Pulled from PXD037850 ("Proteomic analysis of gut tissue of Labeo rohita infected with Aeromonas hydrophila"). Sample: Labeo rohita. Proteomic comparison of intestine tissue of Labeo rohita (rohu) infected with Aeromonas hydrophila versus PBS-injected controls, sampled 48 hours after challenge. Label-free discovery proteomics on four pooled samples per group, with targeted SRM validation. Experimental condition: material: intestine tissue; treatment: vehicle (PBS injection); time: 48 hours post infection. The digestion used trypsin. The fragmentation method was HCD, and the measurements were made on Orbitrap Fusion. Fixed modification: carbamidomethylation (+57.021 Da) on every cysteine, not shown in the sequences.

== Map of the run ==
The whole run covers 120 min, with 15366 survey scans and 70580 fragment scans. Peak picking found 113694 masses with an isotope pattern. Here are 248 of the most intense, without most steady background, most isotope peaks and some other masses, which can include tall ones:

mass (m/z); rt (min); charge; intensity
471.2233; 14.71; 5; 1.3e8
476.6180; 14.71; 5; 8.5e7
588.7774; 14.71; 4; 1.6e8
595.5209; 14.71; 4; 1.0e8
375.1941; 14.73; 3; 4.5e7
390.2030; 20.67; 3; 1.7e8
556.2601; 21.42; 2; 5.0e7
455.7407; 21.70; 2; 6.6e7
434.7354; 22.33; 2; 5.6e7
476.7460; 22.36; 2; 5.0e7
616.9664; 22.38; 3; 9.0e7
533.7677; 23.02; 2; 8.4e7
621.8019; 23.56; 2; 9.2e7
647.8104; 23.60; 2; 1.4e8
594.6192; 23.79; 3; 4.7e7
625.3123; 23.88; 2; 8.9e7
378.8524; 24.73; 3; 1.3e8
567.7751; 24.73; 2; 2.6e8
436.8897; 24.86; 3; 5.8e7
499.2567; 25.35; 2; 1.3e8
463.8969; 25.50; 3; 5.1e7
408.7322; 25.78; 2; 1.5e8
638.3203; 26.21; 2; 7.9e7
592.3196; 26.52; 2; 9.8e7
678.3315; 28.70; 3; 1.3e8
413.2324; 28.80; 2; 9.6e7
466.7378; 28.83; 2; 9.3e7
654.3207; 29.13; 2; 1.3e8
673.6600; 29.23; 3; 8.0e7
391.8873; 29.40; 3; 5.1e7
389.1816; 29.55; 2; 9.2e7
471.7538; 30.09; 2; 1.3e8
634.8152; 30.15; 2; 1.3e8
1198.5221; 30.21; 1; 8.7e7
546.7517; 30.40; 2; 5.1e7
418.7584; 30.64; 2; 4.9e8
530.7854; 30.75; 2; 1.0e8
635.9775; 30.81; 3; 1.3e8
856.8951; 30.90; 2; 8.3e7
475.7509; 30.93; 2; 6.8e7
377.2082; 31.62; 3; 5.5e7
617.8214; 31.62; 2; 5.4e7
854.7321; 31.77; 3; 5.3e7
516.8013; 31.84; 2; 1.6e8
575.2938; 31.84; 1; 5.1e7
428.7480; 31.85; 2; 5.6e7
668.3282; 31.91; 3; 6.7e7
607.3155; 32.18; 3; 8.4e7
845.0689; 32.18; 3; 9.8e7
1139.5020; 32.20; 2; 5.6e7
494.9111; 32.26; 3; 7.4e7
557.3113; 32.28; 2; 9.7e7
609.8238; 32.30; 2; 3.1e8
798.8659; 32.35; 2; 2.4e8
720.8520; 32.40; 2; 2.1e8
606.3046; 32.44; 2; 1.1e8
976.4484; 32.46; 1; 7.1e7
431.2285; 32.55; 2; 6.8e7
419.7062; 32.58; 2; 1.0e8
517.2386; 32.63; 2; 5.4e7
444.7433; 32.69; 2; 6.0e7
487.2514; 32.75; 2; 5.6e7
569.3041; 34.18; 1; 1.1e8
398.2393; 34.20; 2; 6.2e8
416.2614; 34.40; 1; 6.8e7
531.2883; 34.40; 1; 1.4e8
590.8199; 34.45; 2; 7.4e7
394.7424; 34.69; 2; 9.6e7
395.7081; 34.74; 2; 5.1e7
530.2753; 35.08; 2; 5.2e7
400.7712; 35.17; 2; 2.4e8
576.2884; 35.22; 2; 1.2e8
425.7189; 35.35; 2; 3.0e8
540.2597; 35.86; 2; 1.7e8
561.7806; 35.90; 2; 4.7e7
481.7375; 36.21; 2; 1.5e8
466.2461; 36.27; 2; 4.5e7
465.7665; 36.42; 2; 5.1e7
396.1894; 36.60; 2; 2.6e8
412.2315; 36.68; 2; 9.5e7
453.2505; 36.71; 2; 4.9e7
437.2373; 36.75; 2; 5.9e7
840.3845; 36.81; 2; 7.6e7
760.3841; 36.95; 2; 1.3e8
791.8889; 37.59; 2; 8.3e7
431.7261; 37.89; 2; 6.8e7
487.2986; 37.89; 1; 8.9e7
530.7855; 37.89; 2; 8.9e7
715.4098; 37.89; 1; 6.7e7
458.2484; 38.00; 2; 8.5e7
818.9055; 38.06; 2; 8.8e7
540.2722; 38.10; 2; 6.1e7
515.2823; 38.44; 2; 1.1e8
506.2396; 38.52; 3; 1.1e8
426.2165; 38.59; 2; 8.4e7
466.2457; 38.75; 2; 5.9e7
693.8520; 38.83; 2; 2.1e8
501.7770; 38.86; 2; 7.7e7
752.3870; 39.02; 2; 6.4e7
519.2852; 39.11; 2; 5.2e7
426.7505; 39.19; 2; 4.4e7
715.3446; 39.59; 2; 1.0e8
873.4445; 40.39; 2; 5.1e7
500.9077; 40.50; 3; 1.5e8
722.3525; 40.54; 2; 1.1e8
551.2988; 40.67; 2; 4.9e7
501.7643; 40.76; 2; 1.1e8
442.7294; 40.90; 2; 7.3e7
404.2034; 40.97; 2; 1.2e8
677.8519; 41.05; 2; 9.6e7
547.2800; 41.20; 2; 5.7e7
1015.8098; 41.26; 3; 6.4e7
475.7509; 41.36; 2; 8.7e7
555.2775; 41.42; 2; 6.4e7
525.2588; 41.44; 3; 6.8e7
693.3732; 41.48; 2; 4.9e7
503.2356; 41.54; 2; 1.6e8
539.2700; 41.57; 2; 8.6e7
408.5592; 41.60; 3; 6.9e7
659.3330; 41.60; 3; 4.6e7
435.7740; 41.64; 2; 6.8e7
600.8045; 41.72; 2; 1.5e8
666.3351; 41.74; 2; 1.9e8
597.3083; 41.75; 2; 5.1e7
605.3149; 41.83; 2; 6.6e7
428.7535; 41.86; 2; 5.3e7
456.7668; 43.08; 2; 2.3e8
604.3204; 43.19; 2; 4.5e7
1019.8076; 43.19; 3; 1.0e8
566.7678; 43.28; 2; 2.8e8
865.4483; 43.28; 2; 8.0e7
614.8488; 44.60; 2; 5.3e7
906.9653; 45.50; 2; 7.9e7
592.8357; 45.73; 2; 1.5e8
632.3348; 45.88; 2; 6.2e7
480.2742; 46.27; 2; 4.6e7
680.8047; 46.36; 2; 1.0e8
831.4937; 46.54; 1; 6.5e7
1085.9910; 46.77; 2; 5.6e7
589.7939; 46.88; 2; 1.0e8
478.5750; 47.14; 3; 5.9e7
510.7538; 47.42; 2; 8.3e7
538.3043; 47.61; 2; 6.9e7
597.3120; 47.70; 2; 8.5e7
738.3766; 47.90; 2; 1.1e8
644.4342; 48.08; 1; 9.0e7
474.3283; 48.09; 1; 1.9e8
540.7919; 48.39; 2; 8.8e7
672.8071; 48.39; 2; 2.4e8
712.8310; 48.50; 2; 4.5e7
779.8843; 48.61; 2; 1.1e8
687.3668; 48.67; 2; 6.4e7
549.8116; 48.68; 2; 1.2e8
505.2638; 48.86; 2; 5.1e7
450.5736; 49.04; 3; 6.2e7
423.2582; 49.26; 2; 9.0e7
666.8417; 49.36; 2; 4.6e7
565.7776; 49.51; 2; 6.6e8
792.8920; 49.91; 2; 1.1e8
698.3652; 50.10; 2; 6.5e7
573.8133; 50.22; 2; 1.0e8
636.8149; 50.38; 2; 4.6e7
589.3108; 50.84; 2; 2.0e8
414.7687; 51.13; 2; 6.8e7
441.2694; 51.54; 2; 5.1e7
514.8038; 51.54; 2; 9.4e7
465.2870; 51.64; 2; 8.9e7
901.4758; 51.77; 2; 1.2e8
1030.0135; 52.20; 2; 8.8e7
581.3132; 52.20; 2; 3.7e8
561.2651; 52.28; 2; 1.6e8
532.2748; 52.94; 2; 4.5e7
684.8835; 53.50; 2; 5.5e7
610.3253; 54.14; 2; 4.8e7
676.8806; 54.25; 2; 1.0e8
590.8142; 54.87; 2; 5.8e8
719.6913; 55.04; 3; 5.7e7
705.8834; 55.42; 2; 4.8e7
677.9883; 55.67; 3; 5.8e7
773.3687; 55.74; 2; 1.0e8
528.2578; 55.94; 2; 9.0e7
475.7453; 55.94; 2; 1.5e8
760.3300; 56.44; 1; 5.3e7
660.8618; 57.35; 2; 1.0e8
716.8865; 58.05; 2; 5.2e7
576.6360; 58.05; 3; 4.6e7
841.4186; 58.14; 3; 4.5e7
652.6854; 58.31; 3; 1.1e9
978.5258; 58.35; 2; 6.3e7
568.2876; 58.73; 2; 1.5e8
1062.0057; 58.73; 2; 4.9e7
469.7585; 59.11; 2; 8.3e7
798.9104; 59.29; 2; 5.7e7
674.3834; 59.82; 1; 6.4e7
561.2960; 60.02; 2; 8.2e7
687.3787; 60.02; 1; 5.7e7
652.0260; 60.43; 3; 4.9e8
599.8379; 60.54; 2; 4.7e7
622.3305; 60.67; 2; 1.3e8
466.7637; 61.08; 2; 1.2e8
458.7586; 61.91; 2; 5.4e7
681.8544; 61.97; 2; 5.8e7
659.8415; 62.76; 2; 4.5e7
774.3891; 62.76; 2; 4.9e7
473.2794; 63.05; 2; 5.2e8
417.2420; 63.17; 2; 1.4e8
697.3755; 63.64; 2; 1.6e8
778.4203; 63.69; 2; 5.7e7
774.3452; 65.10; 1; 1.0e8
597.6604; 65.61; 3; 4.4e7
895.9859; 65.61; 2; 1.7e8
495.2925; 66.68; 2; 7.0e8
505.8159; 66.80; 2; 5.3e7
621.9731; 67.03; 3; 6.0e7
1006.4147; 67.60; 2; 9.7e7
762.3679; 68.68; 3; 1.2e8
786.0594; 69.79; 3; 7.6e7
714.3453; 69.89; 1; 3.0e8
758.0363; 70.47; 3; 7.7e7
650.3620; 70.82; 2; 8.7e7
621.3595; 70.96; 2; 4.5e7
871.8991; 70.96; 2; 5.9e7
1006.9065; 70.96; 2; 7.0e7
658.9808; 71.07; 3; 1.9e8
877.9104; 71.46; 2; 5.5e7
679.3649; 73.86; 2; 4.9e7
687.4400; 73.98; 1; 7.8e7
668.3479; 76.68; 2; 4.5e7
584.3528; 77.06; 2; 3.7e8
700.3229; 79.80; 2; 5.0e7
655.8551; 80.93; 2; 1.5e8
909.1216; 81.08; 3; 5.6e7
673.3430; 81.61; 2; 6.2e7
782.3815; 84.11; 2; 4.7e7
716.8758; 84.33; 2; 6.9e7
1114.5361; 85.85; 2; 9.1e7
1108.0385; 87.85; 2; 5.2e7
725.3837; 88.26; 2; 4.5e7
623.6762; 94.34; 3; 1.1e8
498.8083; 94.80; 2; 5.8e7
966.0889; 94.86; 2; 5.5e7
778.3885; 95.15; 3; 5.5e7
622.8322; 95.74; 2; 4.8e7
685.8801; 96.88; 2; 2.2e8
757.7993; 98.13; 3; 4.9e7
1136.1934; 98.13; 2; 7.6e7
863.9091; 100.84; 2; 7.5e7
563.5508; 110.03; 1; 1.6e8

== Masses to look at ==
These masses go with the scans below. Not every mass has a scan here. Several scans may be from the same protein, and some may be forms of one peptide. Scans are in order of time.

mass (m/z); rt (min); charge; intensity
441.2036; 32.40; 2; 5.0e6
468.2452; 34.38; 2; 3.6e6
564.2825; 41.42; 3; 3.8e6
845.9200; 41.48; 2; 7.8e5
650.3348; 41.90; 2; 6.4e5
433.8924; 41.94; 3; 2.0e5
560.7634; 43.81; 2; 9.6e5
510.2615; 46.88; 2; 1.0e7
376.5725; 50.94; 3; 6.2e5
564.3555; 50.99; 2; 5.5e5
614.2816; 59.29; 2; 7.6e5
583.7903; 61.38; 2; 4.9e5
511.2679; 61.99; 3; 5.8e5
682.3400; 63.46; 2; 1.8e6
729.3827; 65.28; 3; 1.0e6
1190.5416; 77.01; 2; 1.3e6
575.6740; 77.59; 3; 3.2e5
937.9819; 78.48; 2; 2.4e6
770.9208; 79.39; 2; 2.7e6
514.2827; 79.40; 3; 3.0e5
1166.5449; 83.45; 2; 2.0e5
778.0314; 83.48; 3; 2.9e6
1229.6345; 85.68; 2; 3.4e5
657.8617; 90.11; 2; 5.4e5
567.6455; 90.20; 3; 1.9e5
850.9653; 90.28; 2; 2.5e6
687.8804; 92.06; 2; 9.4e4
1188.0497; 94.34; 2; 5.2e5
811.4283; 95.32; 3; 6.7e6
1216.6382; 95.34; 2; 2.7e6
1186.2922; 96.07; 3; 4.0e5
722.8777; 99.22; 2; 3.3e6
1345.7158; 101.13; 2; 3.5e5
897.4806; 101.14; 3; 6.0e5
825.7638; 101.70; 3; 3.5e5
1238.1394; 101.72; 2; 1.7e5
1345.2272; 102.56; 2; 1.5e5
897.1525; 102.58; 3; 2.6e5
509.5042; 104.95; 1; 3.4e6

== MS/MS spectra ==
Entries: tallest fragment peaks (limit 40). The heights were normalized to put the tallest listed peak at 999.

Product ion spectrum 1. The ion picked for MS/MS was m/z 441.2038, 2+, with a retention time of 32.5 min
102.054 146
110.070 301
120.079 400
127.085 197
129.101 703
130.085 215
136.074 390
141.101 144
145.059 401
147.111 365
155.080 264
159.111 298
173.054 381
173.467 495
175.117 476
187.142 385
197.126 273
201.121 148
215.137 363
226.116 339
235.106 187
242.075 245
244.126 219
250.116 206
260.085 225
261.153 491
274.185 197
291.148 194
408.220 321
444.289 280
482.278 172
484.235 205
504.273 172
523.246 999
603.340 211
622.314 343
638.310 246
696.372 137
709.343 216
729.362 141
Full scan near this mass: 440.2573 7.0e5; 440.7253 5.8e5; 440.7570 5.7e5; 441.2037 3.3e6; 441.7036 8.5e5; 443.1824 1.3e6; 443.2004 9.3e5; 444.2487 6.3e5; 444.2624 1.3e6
ID: DGSVDFNK
How sure: confident
Source protein: Fibrinogen gamma chain-like protein (ROHU_029658, A0A498LEH5)
Annotated peaks: 120.079 immonium F | 129.101 y(1)-18 | 130.085 y(1)-17 | 145.059 a(2) | 147.111 y(1) | 173.054 b(2) | 242.075 b(3)-18 | 244.126 y(2)-17 | 260.085 b(3) | 261.153 y(2) | 408.220 y(3) | 523.246 y(4) | 622.314 y(5) | 709.343 y(6)

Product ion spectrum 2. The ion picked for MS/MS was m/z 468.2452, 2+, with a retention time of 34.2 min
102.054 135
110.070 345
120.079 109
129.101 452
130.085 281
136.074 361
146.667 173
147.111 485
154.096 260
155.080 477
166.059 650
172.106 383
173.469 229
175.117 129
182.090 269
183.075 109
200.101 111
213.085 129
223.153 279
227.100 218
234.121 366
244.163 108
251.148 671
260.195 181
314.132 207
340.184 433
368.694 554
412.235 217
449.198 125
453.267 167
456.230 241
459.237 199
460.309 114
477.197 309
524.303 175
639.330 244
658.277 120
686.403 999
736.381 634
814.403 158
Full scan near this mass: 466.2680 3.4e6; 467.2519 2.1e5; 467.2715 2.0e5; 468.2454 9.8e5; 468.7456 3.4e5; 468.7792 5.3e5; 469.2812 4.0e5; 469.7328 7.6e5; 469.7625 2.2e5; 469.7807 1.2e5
ID: QAPDTYIK
How sure: confident
Source protein: Fibrinogen gamma chain-like protein (ROHU_029658, A0A498LEH5)
Annotated peaks: 129.101 y(1)-18 | 130.085 y(1)-17 | 136.074 immonium Y | 147.111 y(1) | 172.106 a(2) | 182.090 b(2)-18 | 183.075 b(2)-17 | 200.101 b(2) | 260.195 y(2) | 314.132 internal-PDT | 368.694 y(6)^2+ | 459.237 p-18^2+ | 477.197 internal-PDTY | 524.303 y(4) | 639.330 y(5) | 658.277 b(6)-18 | 736.381 y(6)

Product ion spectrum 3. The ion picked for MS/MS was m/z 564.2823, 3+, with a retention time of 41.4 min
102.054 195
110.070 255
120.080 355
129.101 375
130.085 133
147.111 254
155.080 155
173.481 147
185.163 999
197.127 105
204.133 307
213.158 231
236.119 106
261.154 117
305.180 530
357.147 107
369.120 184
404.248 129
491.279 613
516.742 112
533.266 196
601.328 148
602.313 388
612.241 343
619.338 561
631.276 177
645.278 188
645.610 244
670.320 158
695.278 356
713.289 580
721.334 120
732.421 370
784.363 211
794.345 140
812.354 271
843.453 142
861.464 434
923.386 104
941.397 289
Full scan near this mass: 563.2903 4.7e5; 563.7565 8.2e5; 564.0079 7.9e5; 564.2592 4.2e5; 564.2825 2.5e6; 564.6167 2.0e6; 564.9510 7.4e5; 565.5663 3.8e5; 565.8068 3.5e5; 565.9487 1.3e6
ID: EPCKDTVEIQSVTGK
How sure: confident
Source protein: Fibrinogen gamma chain-like protein (ROHU_029658, A0A498LEH5)
Annotated peaks: 102.054 a(1) | 129.101 y(1)-18 | 130.085 y(1)-17 | 147.111 y(1) | 204.133 y(2) | 305.180 y(3) | 357.147 b(6)-18^2+ | 369.120 b(3)-18 | 404.248 y(4) | 491.279 y(5) | 601.328 y(6)-18 | 602.313 y(6)-17 | 612.241 b(5)-18 | 619.338 y(6) | 713.289 b(6)-18 | 732.421 y(7) | 812.354 b(7)-18 | 843.453 y(8)-18 | 861.464 y(8) | 941.397 b(8)-18

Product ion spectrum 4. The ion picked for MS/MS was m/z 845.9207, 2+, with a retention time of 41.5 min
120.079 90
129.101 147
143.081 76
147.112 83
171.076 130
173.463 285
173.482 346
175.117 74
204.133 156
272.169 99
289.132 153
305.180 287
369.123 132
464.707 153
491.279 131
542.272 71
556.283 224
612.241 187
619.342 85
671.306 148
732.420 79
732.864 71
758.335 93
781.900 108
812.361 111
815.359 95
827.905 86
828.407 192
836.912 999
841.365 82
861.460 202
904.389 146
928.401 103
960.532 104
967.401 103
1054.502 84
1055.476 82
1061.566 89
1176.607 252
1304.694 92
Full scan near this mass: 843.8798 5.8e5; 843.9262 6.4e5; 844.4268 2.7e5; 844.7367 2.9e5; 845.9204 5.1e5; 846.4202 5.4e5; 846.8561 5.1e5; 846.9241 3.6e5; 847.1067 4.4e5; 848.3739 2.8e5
Same neutral mass as scan 3, in a different charge state and at about the same time. Recurring here: scan 3's y(1), y(2), y(3), y(5), y(6), y(7) and y(8).
ID: EPCKDTVEIQSVTGK
How sure: confident
Source protein: Fibrinogen gamma chain-like protein (ROHU_029658, A0A498LEH5)
Annotated peaks: 129.101 y(1)-18 | 147.112 y(1) | 204.133 y(2) | 289.132 internal-CK | 305.180 y(3) | 369.123 b(3)-18 | 491.279 y(5) | 612.241 b(5)-18 | 619.342 y(6) | 732.420 y(7) | 732.864 y(13)^2+ | 812.361 b(7)-18 | 836.912 p-18^2+ | 861.460 y(8) | 960.532 y(9) | 1055.476 b(9)-17 | 1061.566 y(10) | 1176.607 y(11) | 1304.694 y(12)

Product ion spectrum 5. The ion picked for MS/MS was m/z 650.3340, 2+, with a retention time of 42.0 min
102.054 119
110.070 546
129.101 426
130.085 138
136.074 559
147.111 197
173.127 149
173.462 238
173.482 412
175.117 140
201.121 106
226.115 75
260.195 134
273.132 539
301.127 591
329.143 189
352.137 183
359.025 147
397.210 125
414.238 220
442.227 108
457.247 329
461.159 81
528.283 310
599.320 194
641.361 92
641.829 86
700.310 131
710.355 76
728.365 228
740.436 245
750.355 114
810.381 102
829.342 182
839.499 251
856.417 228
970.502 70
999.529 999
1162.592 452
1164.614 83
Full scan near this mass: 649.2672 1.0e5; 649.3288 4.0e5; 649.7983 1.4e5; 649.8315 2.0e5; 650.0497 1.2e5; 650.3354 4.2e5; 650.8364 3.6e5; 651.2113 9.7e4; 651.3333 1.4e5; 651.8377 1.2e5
ID: HYCVVLNPAAR
How sure: confident
Source protein: Major vault protein (ROHU_029253, A0A498LX76)
Annotated peaks: 110.070 immonium H | 136.074 immonium Y | 175.117 y(1) | 273.132 a(2) | 301.127 b(2) | 397.210 y(4)-17 | 414.238 y(4) | 461.159 b(3) | 528.283 y(5) | 641.361 y(6) | 740.436 y(7) | 839.499 y(8) | 999.529 y(9) | 1162.592 y(10)
Probably co-isolated: GGVDLQEAAPQGR (2+, m/z 649.33): 329.143 b(4) | 442.227 b(5) | 457.247 y(4) | 599.320 y(6) | 728.365 y(7) | 856.417 y(8)

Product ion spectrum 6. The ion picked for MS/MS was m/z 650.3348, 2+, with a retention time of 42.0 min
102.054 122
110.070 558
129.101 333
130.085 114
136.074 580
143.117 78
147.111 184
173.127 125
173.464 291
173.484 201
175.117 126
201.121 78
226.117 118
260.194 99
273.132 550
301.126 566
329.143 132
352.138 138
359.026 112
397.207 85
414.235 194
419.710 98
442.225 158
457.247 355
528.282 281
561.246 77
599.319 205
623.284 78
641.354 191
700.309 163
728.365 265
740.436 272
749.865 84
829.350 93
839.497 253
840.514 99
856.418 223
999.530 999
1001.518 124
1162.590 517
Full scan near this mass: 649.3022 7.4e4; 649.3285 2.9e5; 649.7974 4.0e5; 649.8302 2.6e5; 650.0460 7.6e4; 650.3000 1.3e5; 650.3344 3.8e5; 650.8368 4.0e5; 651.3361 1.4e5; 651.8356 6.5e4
Same precursor as scan 5 and at about the same time. Shared peaks include that scan's b(2), y(1), y(5), y(7), y(8), y(9) and y(10).
ID: HYCVVLNPAAR
How sure: confident
Source protein: Major vault protein (ROHU_029253, A0A498LX76)
Annotated peaks: 110.070 immonium H | 136.074 immonium Y | 175.117 y(1) | 273.132 a(2) | 301.126 b(2) | 528.282 y(5) | 740.436 y(7) | 839.497 y(8) | 999.530 y(9) | 1162.590 y(10)
Probably co-isolated: GGVDLQEAAPQGR (2+, m/z 649.33): 329.143 b(4) | 442.225 b(5) | 457.247 y(4) | 599.319 y(6) | 728.365 y(7) | 856.418 y(8)

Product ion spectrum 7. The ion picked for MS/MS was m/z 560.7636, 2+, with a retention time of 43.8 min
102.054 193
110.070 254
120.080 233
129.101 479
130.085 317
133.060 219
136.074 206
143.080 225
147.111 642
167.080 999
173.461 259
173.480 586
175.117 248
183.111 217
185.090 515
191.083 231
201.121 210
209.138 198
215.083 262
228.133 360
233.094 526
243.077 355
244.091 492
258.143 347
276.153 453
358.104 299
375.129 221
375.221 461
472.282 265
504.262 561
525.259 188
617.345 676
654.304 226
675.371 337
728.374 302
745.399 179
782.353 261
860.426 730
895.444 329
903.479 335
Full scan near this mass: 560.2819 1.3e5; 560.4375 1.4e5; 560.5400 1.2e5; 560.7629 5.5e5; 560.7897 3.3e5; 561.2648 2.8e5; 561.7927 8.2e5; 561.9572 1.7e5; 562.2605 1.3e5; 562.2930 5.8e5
ID: EMDQLEVEK
How sure: confident
Source protein: Major vault protein (ROHU_029253, A0A498LX76)
Annotated peaks: 102.054 a(1) | 129.101 y(1)-18 | 130.085 y(1)-17 | 147.111 y(1) | 233.094 a(2) | 243.077 b(2)-18 | 244.091 internal-DQ | 258.143 y(2)-18 | 276.153 y(2) | 358.104 b(3)-18 | 375.129 internal-MDQ | 375.221 y(3) | 504.262 y(4) | 617.345 y(5) | 728.374 y(6)-17 | 745.399 y(6) | 860.426 y(7)

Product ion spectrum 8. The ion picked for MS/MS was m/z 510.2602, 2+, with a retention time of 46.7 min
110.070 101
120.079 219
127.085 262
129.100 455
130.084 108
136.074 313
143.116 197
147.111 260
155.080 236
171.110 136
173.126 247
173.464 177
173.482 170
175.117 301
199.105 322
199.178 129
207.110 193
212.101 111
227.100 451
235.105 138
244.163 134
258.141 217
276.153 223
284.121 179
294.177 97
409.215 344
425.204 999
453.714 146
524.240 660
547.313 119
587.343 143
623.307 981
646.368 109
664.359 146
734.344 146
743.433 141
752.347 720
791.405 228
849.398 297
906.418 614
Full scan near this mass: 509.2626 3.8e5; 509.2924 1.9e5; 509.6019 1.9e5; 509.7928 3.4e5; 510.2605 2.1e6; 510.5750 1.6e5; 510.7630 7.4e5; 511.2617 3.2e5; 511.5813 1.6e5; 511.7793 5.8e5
ID: LGPEVDAYR
How sure: confident
Source protein: Fibrinogen gamma chain-like protein (ROHU_029658, A0A498LEH5)
Annotated peaks: 127.085 internal-GP-28 | 136.074 immonium Y | 143.116 a(2) | 155.080 internal-GP | 171.110 b(2) | 175.117 y(1) | 199.105 internal-PE-28 | 207.110 internal-AY-28 | 227.100 internal-PE | 235.105 internal-AY | 284.121 internal-GPE | 409.215 y(3) | 425.204 y(7)^2+ | 453.714 y(8)^2+ | 524.240 y(4) | 623.307 y(5) | 734.344 y(6)-18 | 752.347 y(6) | 849.398 y(7) | 906.418 y(8)

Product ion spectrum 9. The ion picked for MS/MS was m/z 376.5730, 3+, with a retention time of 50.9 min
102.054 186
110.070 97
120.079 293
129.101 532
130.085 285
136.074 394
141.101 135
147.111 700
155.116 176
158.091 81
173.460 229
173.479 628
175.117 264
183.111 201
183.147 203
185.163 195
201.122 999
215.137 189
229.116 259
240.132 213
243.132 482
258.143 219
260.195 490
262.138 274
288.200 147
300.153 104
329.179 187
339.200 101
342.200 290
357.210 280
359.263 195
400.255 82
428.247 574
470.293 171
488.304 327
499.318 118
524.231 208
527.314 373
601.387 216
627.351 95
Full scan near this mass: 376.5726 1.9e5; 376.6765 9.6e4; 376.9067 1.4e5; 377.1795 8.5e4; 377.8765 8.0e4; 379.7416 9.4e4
ID: KEVAVLEVIK
How sure: confident
Source protein: Major vault protein (ROHU_029253, A0A498LX76)
Annotated peaks: 102.054 immonium E | 129.101 y(1)-18 | 130.085 y(1)-17 | 147.111 y(1) | 240.132 b(2)-18 | 258.143 b(2) | 260.195 y(2) | 300.153 internal-EVA | 339.200 b(3)-18 | 342.200 internal-VLE | 357.210 b(3) | 359.263 y(3) | 400.255 a(4) | 428.247 b(4) | 470.293 y(4)-18 | 488.304 y(4) | 499.318 a(5) | 527.314 b(5) | 601.387 y(5)

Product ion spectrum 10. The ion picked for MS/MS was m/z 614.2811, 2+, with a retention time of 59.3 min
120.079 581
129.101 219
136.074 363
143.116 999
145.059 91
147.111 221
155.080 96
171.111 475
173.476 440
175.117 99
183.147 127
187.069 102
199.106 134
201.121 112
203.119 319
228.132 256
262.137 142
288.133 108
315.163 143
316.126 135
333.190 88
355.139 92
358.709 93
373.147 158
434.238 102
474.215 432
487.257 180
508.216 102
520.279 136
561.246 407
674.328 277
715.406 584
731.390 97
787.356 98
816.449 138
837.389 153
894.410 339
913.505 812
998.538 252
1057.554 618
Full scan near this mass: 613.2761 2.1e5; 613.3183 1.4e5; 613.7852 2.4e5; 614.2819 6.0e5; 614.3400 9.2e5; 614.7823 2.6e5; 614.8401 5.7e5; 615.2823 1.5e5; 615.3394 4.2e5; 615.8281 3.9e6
ID: EGFGYLSPDDK
How sure: confident
Source protein: Fibrinogen gamma chain-like protein (ROHU_029658, A0A498LEH5)
Annotated peaks: 120.079 immonium F | 129.101 y(1)-18 | 136.074 immonium Y | 147.111 y(1) | 187.069 b(2) | 262.137 y(2) | 316.126 b(3)-18 | 373.147 b(4)-18 | 474.215 y(4) | 561.246 y(5) | 674.328 y(6) | 837.389 y(7) | 894.410 y(8)
Probably co-isolated: AVGSPTPALTWK (2+, m/z 614.34): 171.111 b(2) | 228.132 b(3) | 315.163 b(4) | 333.190 y(2) | 434.238 y(3) | 715.406 y(6) | 816.449 y(7) | 913.505 y(8) | 1057.554 y(10)

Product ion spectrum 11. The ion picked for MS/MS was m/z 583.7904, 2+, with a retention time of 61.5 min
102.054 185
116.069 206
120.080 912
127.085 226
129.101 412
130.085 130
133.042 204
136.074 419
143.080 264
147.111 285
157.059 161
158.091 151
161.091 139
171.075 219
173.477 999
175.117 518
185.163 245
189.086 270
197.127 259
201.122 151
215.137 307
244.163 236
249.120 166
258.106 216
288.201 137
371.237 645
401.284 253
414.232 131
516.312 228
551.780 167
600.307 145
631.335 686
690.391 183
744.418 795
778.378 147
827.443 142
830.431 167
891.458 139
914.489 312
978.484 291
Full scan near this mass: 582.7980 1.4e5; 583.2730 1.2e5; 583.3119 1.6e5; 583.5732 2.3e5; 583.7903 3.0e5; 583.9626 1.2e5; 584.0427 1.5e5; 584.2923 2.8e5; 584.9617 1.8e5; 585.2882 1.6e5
ID: STSM[+15.9949]LDDILR
How sure: confident
Source protein: Fibrinogen gamma chain-like protein (ROHU_029658, A0A498LEH5)
Annotated peaks: 158.091 y(1)-17 | 161.091 a(2) | 171.075 b(2)-18 | 175.117 y(1) | 189.086 b(2) | 258.106 b(3)-18 | 288.201 y(2) | 401.284 y(3) | 516.312 y(4) | 631.335 y(5) | 744.418 y(6) | 891.458 y(7) | 914.489 y(8)-64 | 978.484 y(8)

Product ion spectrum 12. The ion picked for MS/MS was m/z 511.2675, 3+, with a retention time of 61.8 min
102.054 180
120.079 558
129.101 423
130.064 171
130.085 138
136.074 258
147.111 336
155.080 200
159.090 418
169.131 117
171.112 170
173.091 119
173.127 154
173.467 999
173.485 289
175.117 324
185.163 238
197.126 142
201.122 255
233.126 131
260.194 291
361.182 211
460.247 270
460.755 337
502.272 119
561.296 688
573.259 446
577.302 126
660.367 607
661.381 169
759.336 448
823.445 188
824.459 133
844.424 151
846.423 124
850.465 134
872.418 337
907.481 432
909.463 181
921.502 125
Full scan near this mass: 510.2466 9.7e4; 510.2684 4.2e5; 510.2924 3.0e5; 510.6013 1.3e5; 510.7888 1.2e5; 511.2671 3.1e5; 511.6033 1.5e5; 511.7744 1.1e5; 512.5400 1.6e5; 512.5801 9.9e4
ID: RTGEEWLVTVADR
How sure: confident
Source protein: Major vault protein (ROHU_029253, A0A498LX76)
Annotated peaks: 102.054 immonium E | 159.090 immonium W | 175.117 y(1) | 361.182 y(3) | 460.247 y(4) | 561.296 y(5) | 573.259 b(5) | 577.302 b(10)-18^2+ | 660.367 y(6) | 759.336 b(6) | 844.424 a(7) | 872.418 b(7)

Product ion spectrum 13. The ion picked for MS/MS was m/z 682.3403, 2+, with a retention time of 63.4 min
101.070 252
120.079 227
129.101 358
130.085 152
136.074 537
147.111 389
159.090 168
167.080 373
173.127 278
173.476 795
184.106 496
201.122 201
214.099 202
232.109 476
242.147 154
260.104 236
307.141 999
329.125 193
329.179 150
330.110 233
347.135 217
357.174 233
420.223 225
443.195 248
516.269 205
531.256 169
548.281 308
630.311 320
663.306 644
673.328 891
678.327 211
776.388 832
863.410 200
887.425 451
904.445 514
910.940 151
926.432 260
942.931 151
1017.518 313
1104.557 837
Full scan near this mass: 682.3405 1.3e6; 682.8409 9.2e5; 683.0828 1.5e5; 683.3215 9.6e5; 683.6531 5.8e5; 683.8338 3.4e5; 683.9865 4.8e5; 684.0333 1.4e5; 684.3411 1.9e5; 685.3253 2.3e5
ID: QMSLQLDQICK
How sure: confident
Source protein: Fibrinogen gamma chain-like protein (ROHU_029658, A0A498LEH5)
Annotated peaks: 101.070 a(1) | 129.101 y(1)-18 | 130.085 y(1)-17 | 147.111 y(1) | 173.127 internal-SL-28 | 201.122 internal-SL | 232.109 a(2) | 242.147 internal-LQ | 260.104 b(2) | 307.141 y(2) | 329.125 b(3)-18 | 329.179 internal-SLQ | 330.110 b(3)-17 | 347.135 b(3) | 357.174 internal-QLD | 420.223 y(3) | 443.195 b(4)-17 | 531.256 y(4)-17 | 548.281 y(4) | 663.306 y(5) | 673.328 p-18^2+ | 776.388 y(6) | 887.425 y(7)-17 | 904.445 y(7) | 926.432 b(8)-18 | 1104.557 y(9)

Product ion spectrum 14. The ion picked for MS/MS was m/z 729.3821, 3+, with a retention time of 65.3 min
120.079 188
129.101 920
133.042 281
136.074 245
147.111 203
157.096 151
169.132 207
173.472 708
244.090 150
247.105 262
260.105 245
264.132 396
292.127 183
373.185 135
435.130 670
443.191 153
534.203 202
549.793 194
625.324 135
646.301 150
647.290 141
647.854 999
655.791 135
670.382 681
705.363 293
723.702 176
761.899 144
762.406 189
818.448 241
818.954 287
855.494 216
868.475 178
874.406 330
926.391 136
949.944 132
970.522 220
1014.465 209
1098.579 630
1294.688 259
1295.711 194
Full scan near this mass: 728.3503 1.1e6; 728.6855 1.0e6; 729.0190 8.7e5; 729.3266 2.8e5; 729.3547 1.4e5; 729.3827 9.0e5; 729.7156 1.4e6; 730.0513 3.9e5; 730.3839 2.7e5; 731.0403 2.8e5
ID: QYCVILDPVGADGKPQLGQK
How sure: probable
Source protein: Major vault protein (ROHU_029253, A0A498LX76)
Annotated peaks: 129.101 y(1)-18 | 133.042 immonium C(cam) | 136.074 immonium Y | 147.111 y(1) | 157.096 internal-VG | 244.090 internal-GAD | 260.105 internal-CV | 264.132 a(2) | 292.127 b(2) | 373.185 internal-CVI | 435.130 b(3)-17 | 549.793 y(11)^2+ | 646.301 b(5)-18 | 647.854 y(13)^2+ | 670.382 y(6) | 705.363 y(14)^2+ | 723.702 p-17^3+ | 818.448 y(16)^2+ | 818.954 y(16)^2+ iso1 | 855.494 y(8) | 874.406 b(7)-18 | 970.522 y(9) | 1098.579 y(11) | 1294.688 y(13)

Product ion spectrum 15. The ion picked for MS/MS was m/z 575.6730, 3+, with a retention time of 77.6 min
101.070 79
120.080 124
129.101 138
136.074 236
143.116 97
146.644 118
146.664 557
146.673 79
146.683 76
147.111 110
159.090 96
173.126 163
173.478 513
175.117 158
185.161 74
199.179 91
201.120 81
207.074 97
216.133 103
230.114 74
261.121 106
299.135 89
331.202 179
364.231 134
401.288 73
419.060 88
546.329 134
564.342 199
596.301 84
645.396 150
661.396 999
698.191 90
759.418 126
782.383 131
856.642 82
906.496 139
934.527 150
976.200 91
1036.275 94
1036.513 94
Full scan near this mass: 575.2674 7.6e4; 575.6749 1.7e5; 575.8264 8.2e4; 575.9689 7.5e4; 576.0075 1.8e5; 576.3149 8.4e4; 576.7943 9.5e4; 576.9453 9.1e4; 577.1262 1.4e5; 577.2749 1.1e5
ID: IHLLSVQSSVPYILR
How sure: probable
Source protein: Fibrinogen gamma chain-like protein (ROHU_029658, A0A498LEH5)
Annotated peaks: 101.070 immonium Q | 136.074 immonium Y | 175.117 y(1) | 331.202 y(5)^2+ | 364.231 b(3) | 546.329 b(5)-18 | 564.342 b(5) | 645.396 b(6)-18 | 661.396 y(5) | 934.527 y(8)

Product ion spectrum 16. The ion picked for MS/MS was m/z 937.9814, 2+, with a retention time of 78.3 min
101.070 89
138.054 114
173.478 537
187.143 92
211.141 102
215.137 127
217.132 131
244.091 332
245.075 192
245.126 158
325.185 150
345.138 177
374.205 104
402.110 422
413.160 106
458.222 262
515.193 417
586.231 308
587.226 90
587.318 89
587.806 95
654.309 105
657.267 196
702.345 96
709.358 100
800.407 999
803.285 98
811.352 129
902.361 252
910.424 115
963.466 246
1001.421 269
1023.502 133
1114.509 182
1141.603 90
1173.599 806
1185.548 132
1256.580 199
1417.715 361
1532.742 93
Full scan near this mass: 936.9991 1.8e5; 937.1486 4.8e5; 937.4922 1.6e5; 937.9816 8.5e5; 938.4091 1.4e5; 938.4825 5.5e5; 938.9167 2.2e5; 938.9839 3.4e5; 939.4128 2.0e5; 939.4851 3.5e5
ID: LTQDPFPLYPGEEIQK
How sure: probable
Source protein: Major vault protein (ROHU_029253, A0A498LX76)
Annotated peaks: 101.070 immonium Q | 187.143 a(2) | 215.137 b(2) | 325.185 b(3)-18 | 345.138 internal-TQD | 374.205 internal-PLY | 413.160 internal-PGEE | 458.222 b(4) | 702.345 b(6) | 709.358 y(12)^2+ | 800.407 y(7) | 963.466 y(8) | 1173.599 y(10) | 1417.715 y(12) | 1532.742 y(13)

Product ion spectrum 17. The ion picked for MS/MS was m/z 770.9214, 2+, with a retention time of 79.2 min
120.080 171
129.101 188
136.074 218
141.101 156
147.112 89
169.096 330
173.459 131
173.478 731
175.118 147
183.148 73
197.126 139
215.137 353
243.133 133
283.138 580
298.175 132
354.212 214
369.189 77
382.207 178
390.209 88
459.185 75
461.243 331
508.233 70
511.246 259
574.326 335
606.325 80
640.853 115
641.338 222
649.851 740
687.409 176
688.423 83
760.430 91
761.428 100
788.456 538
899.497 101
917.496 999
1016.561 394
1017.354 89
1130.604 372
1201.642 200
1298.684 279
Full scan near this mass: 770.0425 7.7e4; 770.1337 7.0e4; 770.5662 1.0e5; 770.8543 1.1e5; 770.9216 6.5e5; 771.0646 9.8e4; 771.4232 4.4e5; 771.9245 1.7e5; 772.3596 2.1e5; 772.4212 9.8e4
ID: ELPANVETLLAQSR
How sure: confident
Source protein: Major vault protein (ROHU_029253, A0A498LX76)
Annotated peaks: 141.101 internal-PA-28 | 169.096 internal-PA | 175.118 y(1) | 215.137 a(2) | 243.133 b(2) | 283.138 internal-PAN | 382.207 internal-PANV | 390.209 y(3) | 461.243 y(4) | 508.233 b(5)-17 | 511.246 internal-PANVE | 574.326 y(5) | 606.325 b(6)-18 | 640.853 y(12)-18^2+ | 641.338 y(12)-17^2+ | 649.851 y(12)^2+ | 687.409 y(6) | 788.456 y(7) | 917.496 y(8) | 1016.561 y(9) | 1130.604 y(10) | 1201.642 y(11) | 1298.684 y(12)

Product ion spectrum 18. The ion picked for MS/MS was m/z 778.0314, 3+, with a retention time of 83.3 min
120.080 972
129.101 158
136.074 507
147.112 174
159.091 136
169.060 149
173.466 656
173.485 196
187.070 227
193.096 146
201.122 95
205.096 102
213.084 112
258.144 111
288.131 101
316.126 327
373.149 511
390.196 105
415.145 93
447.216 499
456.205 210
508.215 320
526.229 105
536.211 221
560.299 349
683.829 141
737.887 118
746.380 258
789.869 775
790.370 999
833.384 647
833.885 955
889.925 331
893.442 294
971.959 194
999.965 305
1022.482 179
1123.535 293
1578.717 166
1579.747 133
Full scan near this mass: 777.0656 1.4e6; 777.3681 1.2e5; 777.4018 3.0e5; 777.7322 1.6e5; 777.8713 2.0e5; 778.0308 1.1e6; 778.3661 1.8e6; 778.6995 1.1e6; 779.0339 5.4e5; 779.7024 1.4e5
Relative to scan 10, the neutral mass is about 1104.52 Da heavier. The peaks in common include scan 10's b(2) and y(1). Shifted by that mass: that scan's y(4) to 1578.717 (y(13) here).
ID: EGFGYLSPDDKTEFWLGNEK
How sure: confident
Source protein: Fibrinogen gamma chain-like protein (ROHU_029658, A0A498LEH5)
Annotated peaks: 120.080 immonium F | 129.101 y(1)-18 | 136.074 immonium Y | 147.112 y(1) | 159.091 immonium W | 169.060 b(2)-18 | 187.070 b(2) | 201.122 internal-LS | 205.096 internal-GF | 213.084 internal-PD | 258.144 y(2)-18 | 316.126 b(3)-18 | 373.149 b(4)-18 | 390.196 y(3) | 415.145 internal-SPDD | 447.216 y(4) | 456.205 internal-PDDK | 536.211 b(5)-18 | 560.299 y(5) | 683.829 y(11)^2+ | 746.380 y(6) | 789.869 y(13)^2+ | 790.370 y(13)^2+ iso1 | 833.384 y(14)^2+ | 833.885 y(14)^2+ iso1 | 889.925 y(15)^2+ | 893.442 y(7) | 999.965 y(17)^2+ | 1022.482 y(8) | 1123.535 y(9) | 1578.717 y(13)

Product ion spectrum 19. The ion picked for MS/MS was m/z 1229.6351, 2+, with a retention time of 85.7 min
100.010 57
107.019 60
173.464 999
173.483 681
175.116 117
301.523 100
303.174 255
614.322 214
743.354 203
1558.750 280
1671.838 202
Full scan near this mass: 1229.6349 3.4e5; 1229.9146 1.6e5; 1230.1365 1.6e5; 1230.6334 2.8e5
ID: FNQNGLIISSVDIQSVEPVDQR
How sure: probable
Source protein: Major vault protein (ROHU_029253, A0A498LX76)
Annotated peaks: 175.116 y(1) | 303.174 y(2) | 614.322 y(5) | 743.354 y(6) | 1558.750 y(14) | 1671.838 y(15)

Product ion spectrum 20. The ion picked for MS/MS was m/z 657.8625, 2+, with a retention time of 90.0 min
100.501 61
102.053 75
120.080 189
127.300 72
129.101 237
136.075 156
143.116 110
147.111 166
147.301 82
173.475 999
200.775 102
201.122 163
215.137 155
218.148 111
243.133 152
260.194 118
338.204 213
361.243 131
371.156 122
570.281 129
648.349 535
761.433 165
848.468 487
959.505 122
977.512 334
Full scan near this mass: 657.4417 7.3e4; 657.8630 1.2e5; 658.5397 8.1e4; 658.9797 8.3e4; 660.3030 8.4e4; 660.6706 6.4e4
ID: [-17.0265]-QLIESLGTETLK
How sure: confident
Source protein: Major vault protein (ROHU_029253, A0A498LX76)
Annotated peaks: 102.053 immonium E | 129.101 y(1)-18 | 147.111 y(1) | 201.122 internal-SL | 215.137 internal-TL | 243.133 internal-IE | 260.194 y(2) | 338.204 b(3) | 361.243 y(3) | 648.349 y(6) | 761.433 y(7) | 848.468 y(8) | 959.505 y(9)-18 | 977.512 y(9)

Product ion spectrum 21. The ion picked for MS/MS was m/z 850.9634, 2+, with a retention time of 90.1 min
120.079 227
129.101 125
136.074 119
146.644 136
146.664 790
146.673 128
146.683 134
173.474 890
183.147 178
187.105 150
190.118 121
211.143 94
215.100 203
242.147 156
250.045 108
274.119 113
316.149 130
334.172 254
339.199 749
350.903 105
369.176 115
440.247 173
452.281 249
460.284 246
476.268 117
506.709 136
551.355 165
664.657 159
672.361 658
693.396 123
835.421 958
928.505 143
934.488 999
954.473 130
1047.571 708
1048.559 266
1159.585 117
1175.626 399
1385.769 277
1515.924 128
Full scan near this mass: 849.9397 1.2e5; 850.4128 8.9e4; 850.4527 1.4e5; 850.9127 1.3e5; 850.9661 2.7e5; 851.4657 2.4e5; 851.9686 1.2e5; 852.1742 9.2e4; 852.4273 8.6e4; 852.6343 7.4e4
ID: DVTPLQIVYPDTALR
How sure: confident
Source protein: Major vault protein (ROHU_029253, A0A498LX76)
Annotated peaks: 136.074 immonium Y | 183.147 internal-PL-28 | 187.105 a(2) | 211.143 internal-PL | 215.100 b(2) | 242.147 internal-LQ | 316.149 b(3) | 339.199 internal-PLQ | 440.247 internal-TPLQ | 452.281 internal-PLQI | 460.284 y(4) | 672.361 y(6) | 693.396 y(12)^2+ | 835.421 y(7) | 934.488 y(8) | 1047.571 y(9) | 1175.626 y(10) | 1385.769 y(12)

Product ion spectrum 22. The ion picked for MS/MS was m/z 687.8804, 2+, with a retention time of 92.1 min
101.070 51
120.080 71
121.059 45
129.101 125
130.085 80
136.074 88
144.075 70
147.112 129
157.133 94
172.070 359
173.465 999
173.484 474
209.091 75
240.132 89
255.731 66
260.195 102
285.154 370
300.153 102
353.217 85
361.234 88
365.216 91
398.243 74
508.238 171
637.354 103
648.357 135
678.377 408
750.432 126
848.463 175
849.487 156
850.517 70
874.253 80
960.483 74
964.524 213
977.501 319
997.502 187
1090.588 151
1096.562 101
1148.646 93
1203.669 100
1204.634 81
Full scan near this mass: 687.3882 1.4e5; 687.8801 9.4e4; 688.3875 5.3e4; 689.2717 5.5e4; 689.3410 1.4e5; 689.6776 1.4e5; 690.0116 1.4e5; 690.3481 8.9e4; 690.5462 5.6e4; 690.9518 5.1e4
Against scan 20, the neutral mass is about 60.04 Da heavier. The peaks in common include scan 20's y(1), y(2), y(6), y(8) and y(9). Shifted by that mass: that scan's b(3) to 398.243.
ID: [+43.0058]-QLIESLGTETLK
How sure: probable
Source protein: Major vault protein (ROHU_029253, A0A498LX76)
Annotated peaks: 101.070 immonium Q | 129.101 y(1)-18 | 130.085 y(1)-17 | 144.075 a(1) | 147.112 y(1) | 172.070 b(1) | 260.195 y(2) | 285.154 b(2) | 398.243 b(3) | 648.357 y(6) | 848.463 y(8) | 960.483 y(9)-17 | 977.501 y(9) | 1090.588 y(10) | 1203.669 y(11)

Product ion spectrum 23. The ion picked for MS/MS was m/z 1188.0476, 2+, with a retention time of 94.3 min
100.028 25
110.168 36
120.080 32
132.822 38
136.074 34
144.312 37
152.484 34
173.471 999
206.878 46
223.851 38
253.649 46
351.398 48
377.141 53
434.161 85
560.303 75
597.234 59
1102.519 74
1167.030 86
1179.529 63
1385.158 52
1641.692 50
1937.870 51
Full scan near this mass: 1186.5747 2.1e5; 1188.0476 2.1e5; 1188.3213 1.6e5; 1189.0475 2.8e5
ID: [+43.0058]-EGFGYLSPDDKTEFWLGNEK
How sure: possible
Source protein: Fibrinogen gamma chain-like protein (ROHU_029658, A0A498LEH5), if the peptide is right
Annotated peaks: 120.080 immonium F | 136.074 immonium Y | 377.141 b(3) | 434.161 b(4) | 560.303 y(5) | 597.234 b(5) | 1179.529 p-17^2+

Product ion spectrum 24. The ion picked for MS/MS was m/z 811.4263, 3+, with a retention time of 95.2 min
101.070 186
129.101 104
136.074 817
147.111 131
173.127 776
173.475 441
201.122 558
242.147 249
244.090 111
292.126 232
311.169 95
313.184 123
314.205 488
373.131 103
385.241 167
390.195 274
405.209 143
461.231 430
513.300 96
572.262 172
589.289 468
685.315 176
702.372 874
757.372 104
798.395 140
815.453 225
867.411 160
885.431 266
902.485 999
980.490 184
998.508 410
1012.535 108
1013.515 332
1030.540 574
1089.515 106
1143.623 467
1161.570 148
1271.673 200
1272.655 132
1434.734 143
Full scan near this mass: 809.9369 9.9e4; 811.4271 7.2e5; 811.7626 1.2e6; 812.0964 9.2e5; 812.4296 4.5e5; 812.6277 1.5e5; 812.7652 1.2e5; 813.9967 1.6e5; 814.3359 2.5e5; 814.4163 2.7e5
ID: SILAQEDQLYQLQSILQANEK
How sure: confident
Source protein: Fibrinogen gamma chain-like protein (ROHU_029658, A0A498LEH5)
Annotated peaks: 101.070 immonium Q | 129.101 y(1)-18 | 136.074 immonium Y | 147.111 y(1) | 173.127 a(2) | 201.122 b(2) | 242.147 internal-QL | 244.090 internal-DQ | 292.126 internal-YQ | 313.184 internal-LAQ | 314.205 b(3) | 373.131 internal-QED | 385.241 b(4) | 390.195 y(3) | 405.209 internal-QLY | 461.231 y(4) | 513.300 b(5) | 572.262 y(5)-17 | 589.289 y(5) | 702.372 y(6) | 757.372 b(7) | 815.453 y(7) | 867.411 b(8)-18 | 885.431 b(8) | 902.485 y(8) | 980.490 b(9)-18 | 998.508 b(9) | 1012.535 y(9)-18 | 1013.515 y(9)-17 | 1030.540 y(9) | 1143.623 y(10) | 1161.570 b(10) | 1271.673 y(11) | 1434.734 y(12)

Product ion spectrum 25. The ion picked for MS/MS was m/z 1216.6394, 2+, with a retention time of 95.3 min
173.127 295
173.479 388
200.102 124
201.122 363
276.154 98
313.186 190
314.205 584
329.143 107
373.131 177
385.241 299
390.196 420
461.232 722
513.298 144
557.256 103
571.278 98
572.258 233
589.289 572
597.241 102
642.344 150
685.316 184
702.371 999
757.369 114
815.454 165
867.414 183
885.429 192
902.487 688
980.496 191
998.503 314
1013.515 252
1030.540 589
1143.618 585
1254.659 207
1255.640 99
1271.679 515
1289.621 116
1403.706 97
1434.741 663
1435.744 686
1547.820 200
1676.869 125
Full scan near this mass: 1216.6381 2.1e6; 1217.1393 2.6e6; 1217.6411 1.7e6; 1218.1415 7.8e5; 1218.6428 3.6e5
The same neutral mass as scan 24, at another charge and at about the same time. The peaks in common include that scan's y(5), y(6), y(7), y(8), y(9), y(10), y(11) and y(12).
ID: SILAQEDQLYQLQSILQANEK
How sure: confident
Source protein: Fibrinogen gamma chain-like protein (ROHU_029658, A0A498LEH5)
Annotated peaks: 173.127 a(2) | 200.102 internal-AQ | 201.122 b(2) | 276.154 y(2) | 313.186 internal-LAQ | 314.205 b(3) | 329.143 internal-AQE | 373.131 internal-QED | 385.241 b(4) | 390.196 y(3) | 461.232 y(4) | 513.298 b(5) | 571.278 y(5)-18 | 572.258 y(5)-17 | 589.289 y(5) | 642.344 b(6) | 702.371 y(6) | 757.369 b(7) | 815.454 y(7) | 867.414 b(8)-18 | 885.429 b(8) | 902.487 y(8) | 980.496 b(9)-18 | 998.503 b(9) | 1013.515 y(9)-17 | 1030.540 y(9) | 1143.618 y(10) | 1254.659 y(11)-17 | 1271.679 y(11) | 1289.621 b(11) | 1434.741 y(12) | 1435.744 y(12) iso1 | 1547.820 y(13)

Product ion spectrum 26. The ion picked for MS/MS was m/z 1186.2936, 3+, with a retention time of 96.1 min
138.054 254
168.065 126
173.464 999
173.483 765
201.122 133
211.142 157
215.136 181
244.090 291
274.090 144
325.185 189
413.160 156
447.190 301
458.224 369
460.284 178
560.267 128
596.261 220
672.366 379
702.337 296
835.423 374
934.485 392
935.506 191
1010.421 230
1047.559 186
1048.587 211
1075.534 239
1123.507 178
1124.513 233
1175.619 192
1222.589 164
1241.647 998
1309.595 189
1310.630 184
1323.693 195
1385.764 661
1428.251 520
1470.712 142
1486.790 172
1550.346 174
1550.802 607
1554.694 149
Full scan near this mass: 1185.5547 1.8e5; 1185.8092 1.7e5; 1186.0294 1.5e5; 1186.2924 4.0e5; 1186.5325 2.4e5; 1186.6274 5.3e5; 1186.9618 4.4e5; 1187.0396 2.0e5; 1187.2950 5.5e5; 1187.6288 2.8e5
Compared with scan 16, this peptide measures about 1681.91 Da heavier. Shared peaks include that scan's b(2), b(4) and b(6).
ID: LTQDPFPLYPGEEIQKDVTPLQIVYPDTALR
How sure: probable
Source protein: Major vault protein (ROHU_029253, A0A498LX76)
Annotated peaks: 211.142 internal-PL | 215.136 b(2) | 244.090 internal-QD | 325.185 b(3)-18 | 413.160 internal-PGEE | 458.224 b(4) | 460.284 y(4) | 672.366 y(6) | 702.337 b(6) | 835.423 y(7) | 934.485 y(8) | 1047.559 y(9) | 1075.534 b(9) | 1175.619 y(10) | 1241.647 y(22)^2+ | 1385.764 y(12) | 1428.251 y(25)^2+ | 1486.790 y(13)
Probably co-isolated: VTMDIEEDESVIEDAVDNYGK (2+, m/z 1186.03): 201.122 b(2) | 560.267 b(5) | 596.261 y(5) | 1123.507 y(10) | 1222.589 y(11)

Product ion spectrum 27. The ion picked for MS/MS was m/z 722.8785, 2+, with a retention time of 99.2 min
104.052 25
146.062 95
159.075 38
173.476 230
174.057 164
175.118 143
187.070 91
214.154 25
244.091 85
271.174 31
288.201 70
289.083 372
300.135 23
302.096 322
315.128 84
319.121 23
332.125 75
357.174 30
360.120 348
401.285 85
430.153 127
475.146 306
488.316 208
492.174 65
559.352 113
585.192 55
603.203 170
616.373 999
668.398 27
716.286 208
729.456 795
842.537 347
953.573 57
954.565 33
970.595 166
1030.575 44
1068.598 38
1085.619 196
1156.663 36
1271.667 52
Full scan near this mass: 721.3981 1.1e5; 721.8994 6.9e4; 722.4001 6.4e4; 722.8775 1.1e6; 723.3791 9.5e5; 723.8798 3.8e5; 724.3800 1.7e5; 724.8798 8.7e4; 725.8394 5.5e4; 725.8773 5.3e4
ID: [+42.0106]-MDADQLLGASIIR
How sure: confident
Source protein: Major vault protein (ROHU_029253, A0A498LX76)
Annotated peaks: 104.052 immonium M | 146.062 a(1) | 159.075 internal-AS | 174.057 b(1) | 175.118 y(1) | 187.070 internal-DA | 244.091 internal-DQ | 271.174 y(2)-17 | 288.201 y(2) | 289.083 b(2) | 302.096 internal-DAD | 315.128 internal-ADQ | 332.125 a(3) | 357.174 internal-DQL | 360.120 b(3) | 401.285 y(3) | 430.153 internal-DADQ | 475.146 b(4) | 488.316 y(4) | 559.352 y(5) | 585.192 b(5)-18 | 603.203 b(5) | 616.373 y(6) | 716.286 b(6) | 729.456 y(7) | 842.537 y(8) | 953.573 y(9)-17 | 970.595 y(9) | 1068.598 y(10)-17 | 1085.619 y(10) | 1156.663 y(11)

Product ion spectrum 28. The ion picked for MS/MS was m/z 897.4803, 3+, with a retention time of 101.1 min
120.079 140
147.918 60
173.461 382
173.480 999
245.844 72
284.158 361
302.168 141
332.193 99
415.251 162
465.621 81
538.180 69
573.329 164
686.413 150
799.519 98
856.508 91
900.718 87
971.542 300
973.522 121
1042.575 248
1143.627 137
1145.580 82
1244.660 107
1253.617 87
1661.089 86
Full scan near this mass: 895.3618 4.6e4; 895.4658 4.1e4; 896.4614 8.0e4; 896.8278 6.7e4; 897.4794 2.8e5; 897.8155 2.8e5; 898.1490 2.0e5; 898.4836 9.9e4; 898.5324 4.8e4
ID: STLITDGSSPINLFTTAN[+0.9840]GLLGALQGK
How sure: probable
Source protein: Major vault protein (ROHU_029253, A0A498LX76)
Annotated peaks: 120.079 immonium F | 284.158 b(3)-18 | 302.168 b(3) | 332.193 y(3) | 415.251 b(4) | 573.329 y(6) | 686.413 y(7) | 971.542 y(10) | 1042.575 y(11) | 1143.627 y(12)

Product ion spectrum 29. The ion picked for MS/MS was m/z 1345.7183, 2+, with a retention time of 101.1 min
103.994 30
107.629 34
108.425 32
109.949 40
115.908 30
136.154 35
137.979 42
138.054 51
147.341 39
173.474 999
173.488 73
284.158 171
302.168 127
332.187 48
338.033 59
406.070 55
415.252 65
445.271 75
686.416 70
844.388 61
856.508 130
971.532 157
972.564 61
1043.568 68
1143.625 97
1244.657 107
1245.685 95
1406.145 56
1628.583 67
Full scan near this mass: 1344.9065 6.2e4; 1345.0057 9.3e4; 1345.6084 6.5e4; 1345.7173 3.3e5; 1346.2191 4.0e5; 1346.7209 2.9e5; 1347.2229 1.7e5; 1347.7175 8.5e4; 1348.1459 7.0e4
The same neutral mass as scan 28, in a different charge state and at about the same time. Recurring here: that scan's b(3), b(4), y(3), y(7), y(10) and y(12).
ID: STLITDGSSPINLFTTAN[+0.9840]GLLGALQGK
How sure: possible
Source protein: Major vault protein (ROHU_029253, A0A498LX76), if the peptide is right
Annotated peaks: 284.158 b(3)-18 | 302.168 b(3) | 332.187 y(3) | 415.252 b(4) | 445.271 y(4) | 686.416 y(7) | 844.388 b(9)-18 | 856.508 y(9) | 971.532 y(10) | 1143.625 y(12) | 1244.657 y(13)

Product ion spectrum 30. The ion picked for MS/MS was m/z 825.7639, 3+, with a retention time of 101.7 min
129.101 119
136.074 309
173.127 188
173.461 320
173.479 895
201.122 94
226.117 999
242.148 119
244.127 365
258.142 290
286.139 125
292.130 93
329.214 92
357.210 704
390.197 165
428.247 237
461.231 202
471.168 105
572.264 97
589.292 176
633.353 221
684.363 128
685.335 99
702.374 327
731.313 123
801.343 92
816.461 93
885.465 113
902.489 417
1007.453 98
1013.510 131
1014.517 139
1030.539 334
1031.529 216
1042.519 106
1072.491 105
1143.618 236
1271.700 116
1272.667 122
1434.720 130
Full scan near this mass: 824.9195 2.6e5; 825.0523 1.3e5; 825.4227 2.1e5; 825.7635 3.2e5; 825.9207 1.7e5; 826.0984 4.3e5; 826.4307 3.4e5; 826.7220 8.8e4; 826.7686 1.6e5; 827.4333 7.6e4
Relative to scan 25, this peptide measures about 43.01 Da heavier. Shared peaks include scan 25's y(3), y(4), y(5), y(6), y(8), y(9), y(10) and y(11). Moved by the same mass: scan 25's b(2) to 244.127, b(3) to 357.210, b(4) to 428.247.
ID: [+43.0058]-SILAQEDQLYQLQSILQANEK
How sure: probable
Source protein: Fibrinogen gamma chain-like protein (ROHU_029658, A0A498LEH5)
Annotated peaks: 129.101 y(1)-18 | 136.074 immonium Y | 173.127 internal-SI-28 | 201.122 internal-SI | 226.117 b(2)-18 | 242.148 internal-QL | 244.127 b(2) | 258.142 y(2)-18 | 286.139 y(5)-18^2+ | 292.130 internal-YQ | 329.214 a(3) | 357.210 b(3) | 390.197 y(3) | 428.247 b(4) | 461.231 y(4) | 572.264 y(5)-17 | 589.292 y(5) | 684.363 y(6)-18 | 702.374 y(6) | 885.465 y(8)-17 | 902.489 y(8) | 1013.510 y(9)-17 | 1014.517 y(9)-17 iso1 | 1030.539 y(9) | 1143.618 y(10) | 1271.700 y(11)

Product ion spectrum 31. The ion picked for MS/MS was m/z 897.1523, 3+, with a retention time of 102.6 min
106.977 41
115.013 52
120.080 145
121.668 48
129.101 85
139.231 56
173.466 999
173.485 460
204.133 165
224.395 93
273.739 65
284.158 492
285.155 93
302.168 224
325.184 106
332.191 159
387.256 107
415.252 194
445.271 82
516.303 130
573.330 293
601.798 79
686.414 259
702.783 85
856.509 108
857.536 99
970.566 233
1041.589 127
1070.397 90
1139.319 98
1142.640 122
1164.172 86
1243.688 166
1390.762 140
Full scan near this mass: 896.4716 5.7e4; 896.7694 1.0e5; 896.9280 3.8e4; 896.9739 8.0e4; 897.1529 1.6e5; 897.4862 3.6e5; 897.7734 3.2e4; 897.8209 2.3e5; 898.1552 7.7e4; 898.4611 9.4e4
Relative to scan 28, the neutral mass is about 0.98 Da lighter. Shared peaks include that scan's b(3), b(4), y(3), y(6) and y(7). Shifted by that mass: that scan's y(10) to 970.566, y(11) to 1041.589, y(12) to 1142.640.
ID: STLITDGSSPINLFTTANGLLGALQGK
How sure: confident
Source protein: Major vault protein (ROHU_029253, A0A498LX76)
Annotated peaks: 120.080 immonium F | 129.101 y(1)-18 | 204.133 y(2) | 284.158 b(3)-18 | 285.155 internal-NGL | 302.168 b(3) | 325.184 internal-PIN | 332.191 y(3) | 387.256 a(4) | 415.252 b(4) | 445.271 y(4) | 516.303 b(5) | 573.330 y(6) | 686.414 y(7) | 856.509 y(9) | 970.566 y(10) | 1041.589 y(11) | 1142.640 y(12) | 1243.688 y(13) | 1390.762 y(14)

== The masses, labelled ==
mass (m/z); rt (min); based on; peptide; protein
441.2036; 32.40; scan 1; DGSVDFNK; Fibrinogen gamma chain-like protein (A0A498LEH5)
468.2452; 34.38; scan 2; QAPDTYIK; Fibrinogen gamma chain-like protein (A0A498LEH5)
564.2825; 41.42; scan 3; EPCKDTVEIQSVTGK; Fibrinogen gamma chain-like protein (A0A498LEH5)
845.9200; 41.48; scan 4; EPCKDTVEIQSVTGK; Fibrinogen gamma chain-like protein (A0A498LEH5)
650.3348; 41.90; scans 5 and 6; HYCVVLNPAAR; Major vault protein (A0A498LX76)
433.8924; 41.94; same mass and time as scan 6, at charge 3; HYCVVLNPAAR; Major vault protein (A0A498LX76)
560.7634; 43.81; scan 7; EMDQLEVEK; Major vault protein (A0A498LX76)
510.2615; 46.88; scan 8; LGPEVDAYR; Fibrinogen gamma chain-like protein (A0A498LEH5)
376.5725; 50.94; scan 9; KEVAVLEVIK; Major vault protein (A0A498LX76)
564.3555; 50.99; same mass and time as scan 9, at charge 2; KEVAVLEVIK; Major vault protein (A0A498LX76)
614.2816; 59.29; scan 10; EGFGYLSPDDK; Fibrinogen gamma chain-like protein (A0A498LEH5)
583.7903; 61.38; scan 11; STSM[+15.9949]LDDILR; Fibrinogen gamma chain-like protein (A0A498LEH5)
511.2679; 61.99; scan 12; RTGEEWLVTVADR; Major vault protein (A0A498LX76)
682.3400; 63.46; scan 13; QMSLQLDQICK; Fibrinogen gamma chain-like protein (A0A498LEH5)
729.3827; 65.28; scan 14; QYCVILDPVGADGKPQLGQK; Major vault protein (A0A498LX76)
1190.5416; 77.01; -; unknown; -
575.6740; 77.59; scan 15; IHLLSVQSSVPYILR; Fibrinogen gamma chain-like protein (A0A498LEH5)
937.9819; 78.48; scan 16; LTQDPFPLYPGEEIQK; Major vault protein (A0A498LX76)
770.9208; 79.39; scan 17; ELPANVETLLAQSR; Major vault protein (A0A498LX76)
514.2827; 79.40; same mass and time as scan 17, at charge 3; ELPANVETLLAQSR; Major vault protein (A0A498LX76)
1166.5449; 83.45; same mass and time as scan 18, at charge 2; EGFGYLSPDDKTEFWLGNEK; Fibrinogen gamma chain-like protein (A0A498LEH5)
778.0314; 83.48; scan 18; EGFGYLSPDDKTEFWLGNEK; Fibrinogen gamma chain-like protein (A0A498LEH5)
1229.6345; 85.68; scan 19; FNQNGLIISSVDIQSVEPVDQR; Major vault protein (A0A498LX76)
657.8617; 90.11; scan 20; [-17.0265]-QLIESLGTETLK; Major vault protein (A0A498LX76)
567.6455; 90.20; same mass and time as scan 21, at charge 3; DVTPLQIVYPDTALR; Major vault protein (A0A498LX76)
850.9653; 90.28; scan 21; DVTPLQIVYPDTALR; Major vault protein (A0A498LX76)
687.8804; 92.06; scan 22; [+43.0058]-QLIESLGTETLK; Major vault protein (A0A498LX76)
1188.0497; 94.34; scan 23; [+43.0058]-EGFGYLSPDDKTEFWLGNEK (only a guess); Fibrinogen gamma chain-like protein (A0A498LEH5), if the peptide is right
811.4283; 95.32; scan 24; SILAQEDQLYQLQSILQANEK; Fibrinogen gamma chain-like protein (A0A498LEH5)
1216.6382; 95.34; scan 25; SILAQEDQLYQLQSILQANEK; Fibrinogen gamma chain-like protein (A0A498LEH5)
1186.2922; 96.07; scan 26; LTQDPFPLYPGEEIQKDVTPLQIVYPDTALR; Major vault protein (A0A498LX76)
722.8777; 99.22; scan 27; [+42.0106]-MDADQLLGASIIR; Major vault protein (A0A498LX76)
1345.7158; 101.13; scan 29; STLITDGSSPINLFTTAN[+0.9840]GLLGALQGK (uncertain); Major vault protein (A0A498LX76), if the peptide is right
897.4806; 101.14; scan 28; STLITDGSSPINLFTTAN[+0.9840]GLLGALQGK; Major vault protein (A0A498LX76)
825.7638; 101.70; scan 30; [+43.0058]-SILAQEDQLYQLQSILQANEK; Fibrinogen gamma chain-like protein (A0A498LEH5)
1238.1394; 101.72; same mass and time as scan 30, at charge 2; [+43.0058]-SILAQEDQLYQLQSILQANEK; Fibrinogen gamma chain-like protein (A0A498LEH5)
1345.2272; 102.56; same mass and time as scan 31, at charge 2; STLITDGSSPINLFTTANGLLGALQGK; Major vault protein (A0A498LX76)
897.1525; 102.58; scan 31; STLITDGSSPINLFTTANGLLGALQGK; Major vault protein (A0A498LX76)
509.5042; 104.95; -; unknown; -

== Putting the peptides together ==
- Scans 1, 2, 3, 4, 8, 10, 11, 13, 15, 18, 24, 25 and 30: 10 peptides of Fibrinogen gamma chain-like protein (ROHU_029658, A0A498LEH5). These scans cover residues 88-95, 97-106, 110-130, 137-162, 210-217, 224-258 and 278-286 of its 421 residues. Scan 23 may belong here too.
- Scans 5, 6, 7, 9, 12, 14, 16, 17, 19, 20, 21, 22, 26, 27, 28 and 31: 13 peptides of Major vault protein (ROHU_029253, A0A498LX76). These scans cover residues 1-13, 61-71, 96-126, 159-168, 248-260, 284-303, 370-383, 567-588, 742-750, 764-775 and 796-822 of its 826 residues. Scan 29 may belong here too.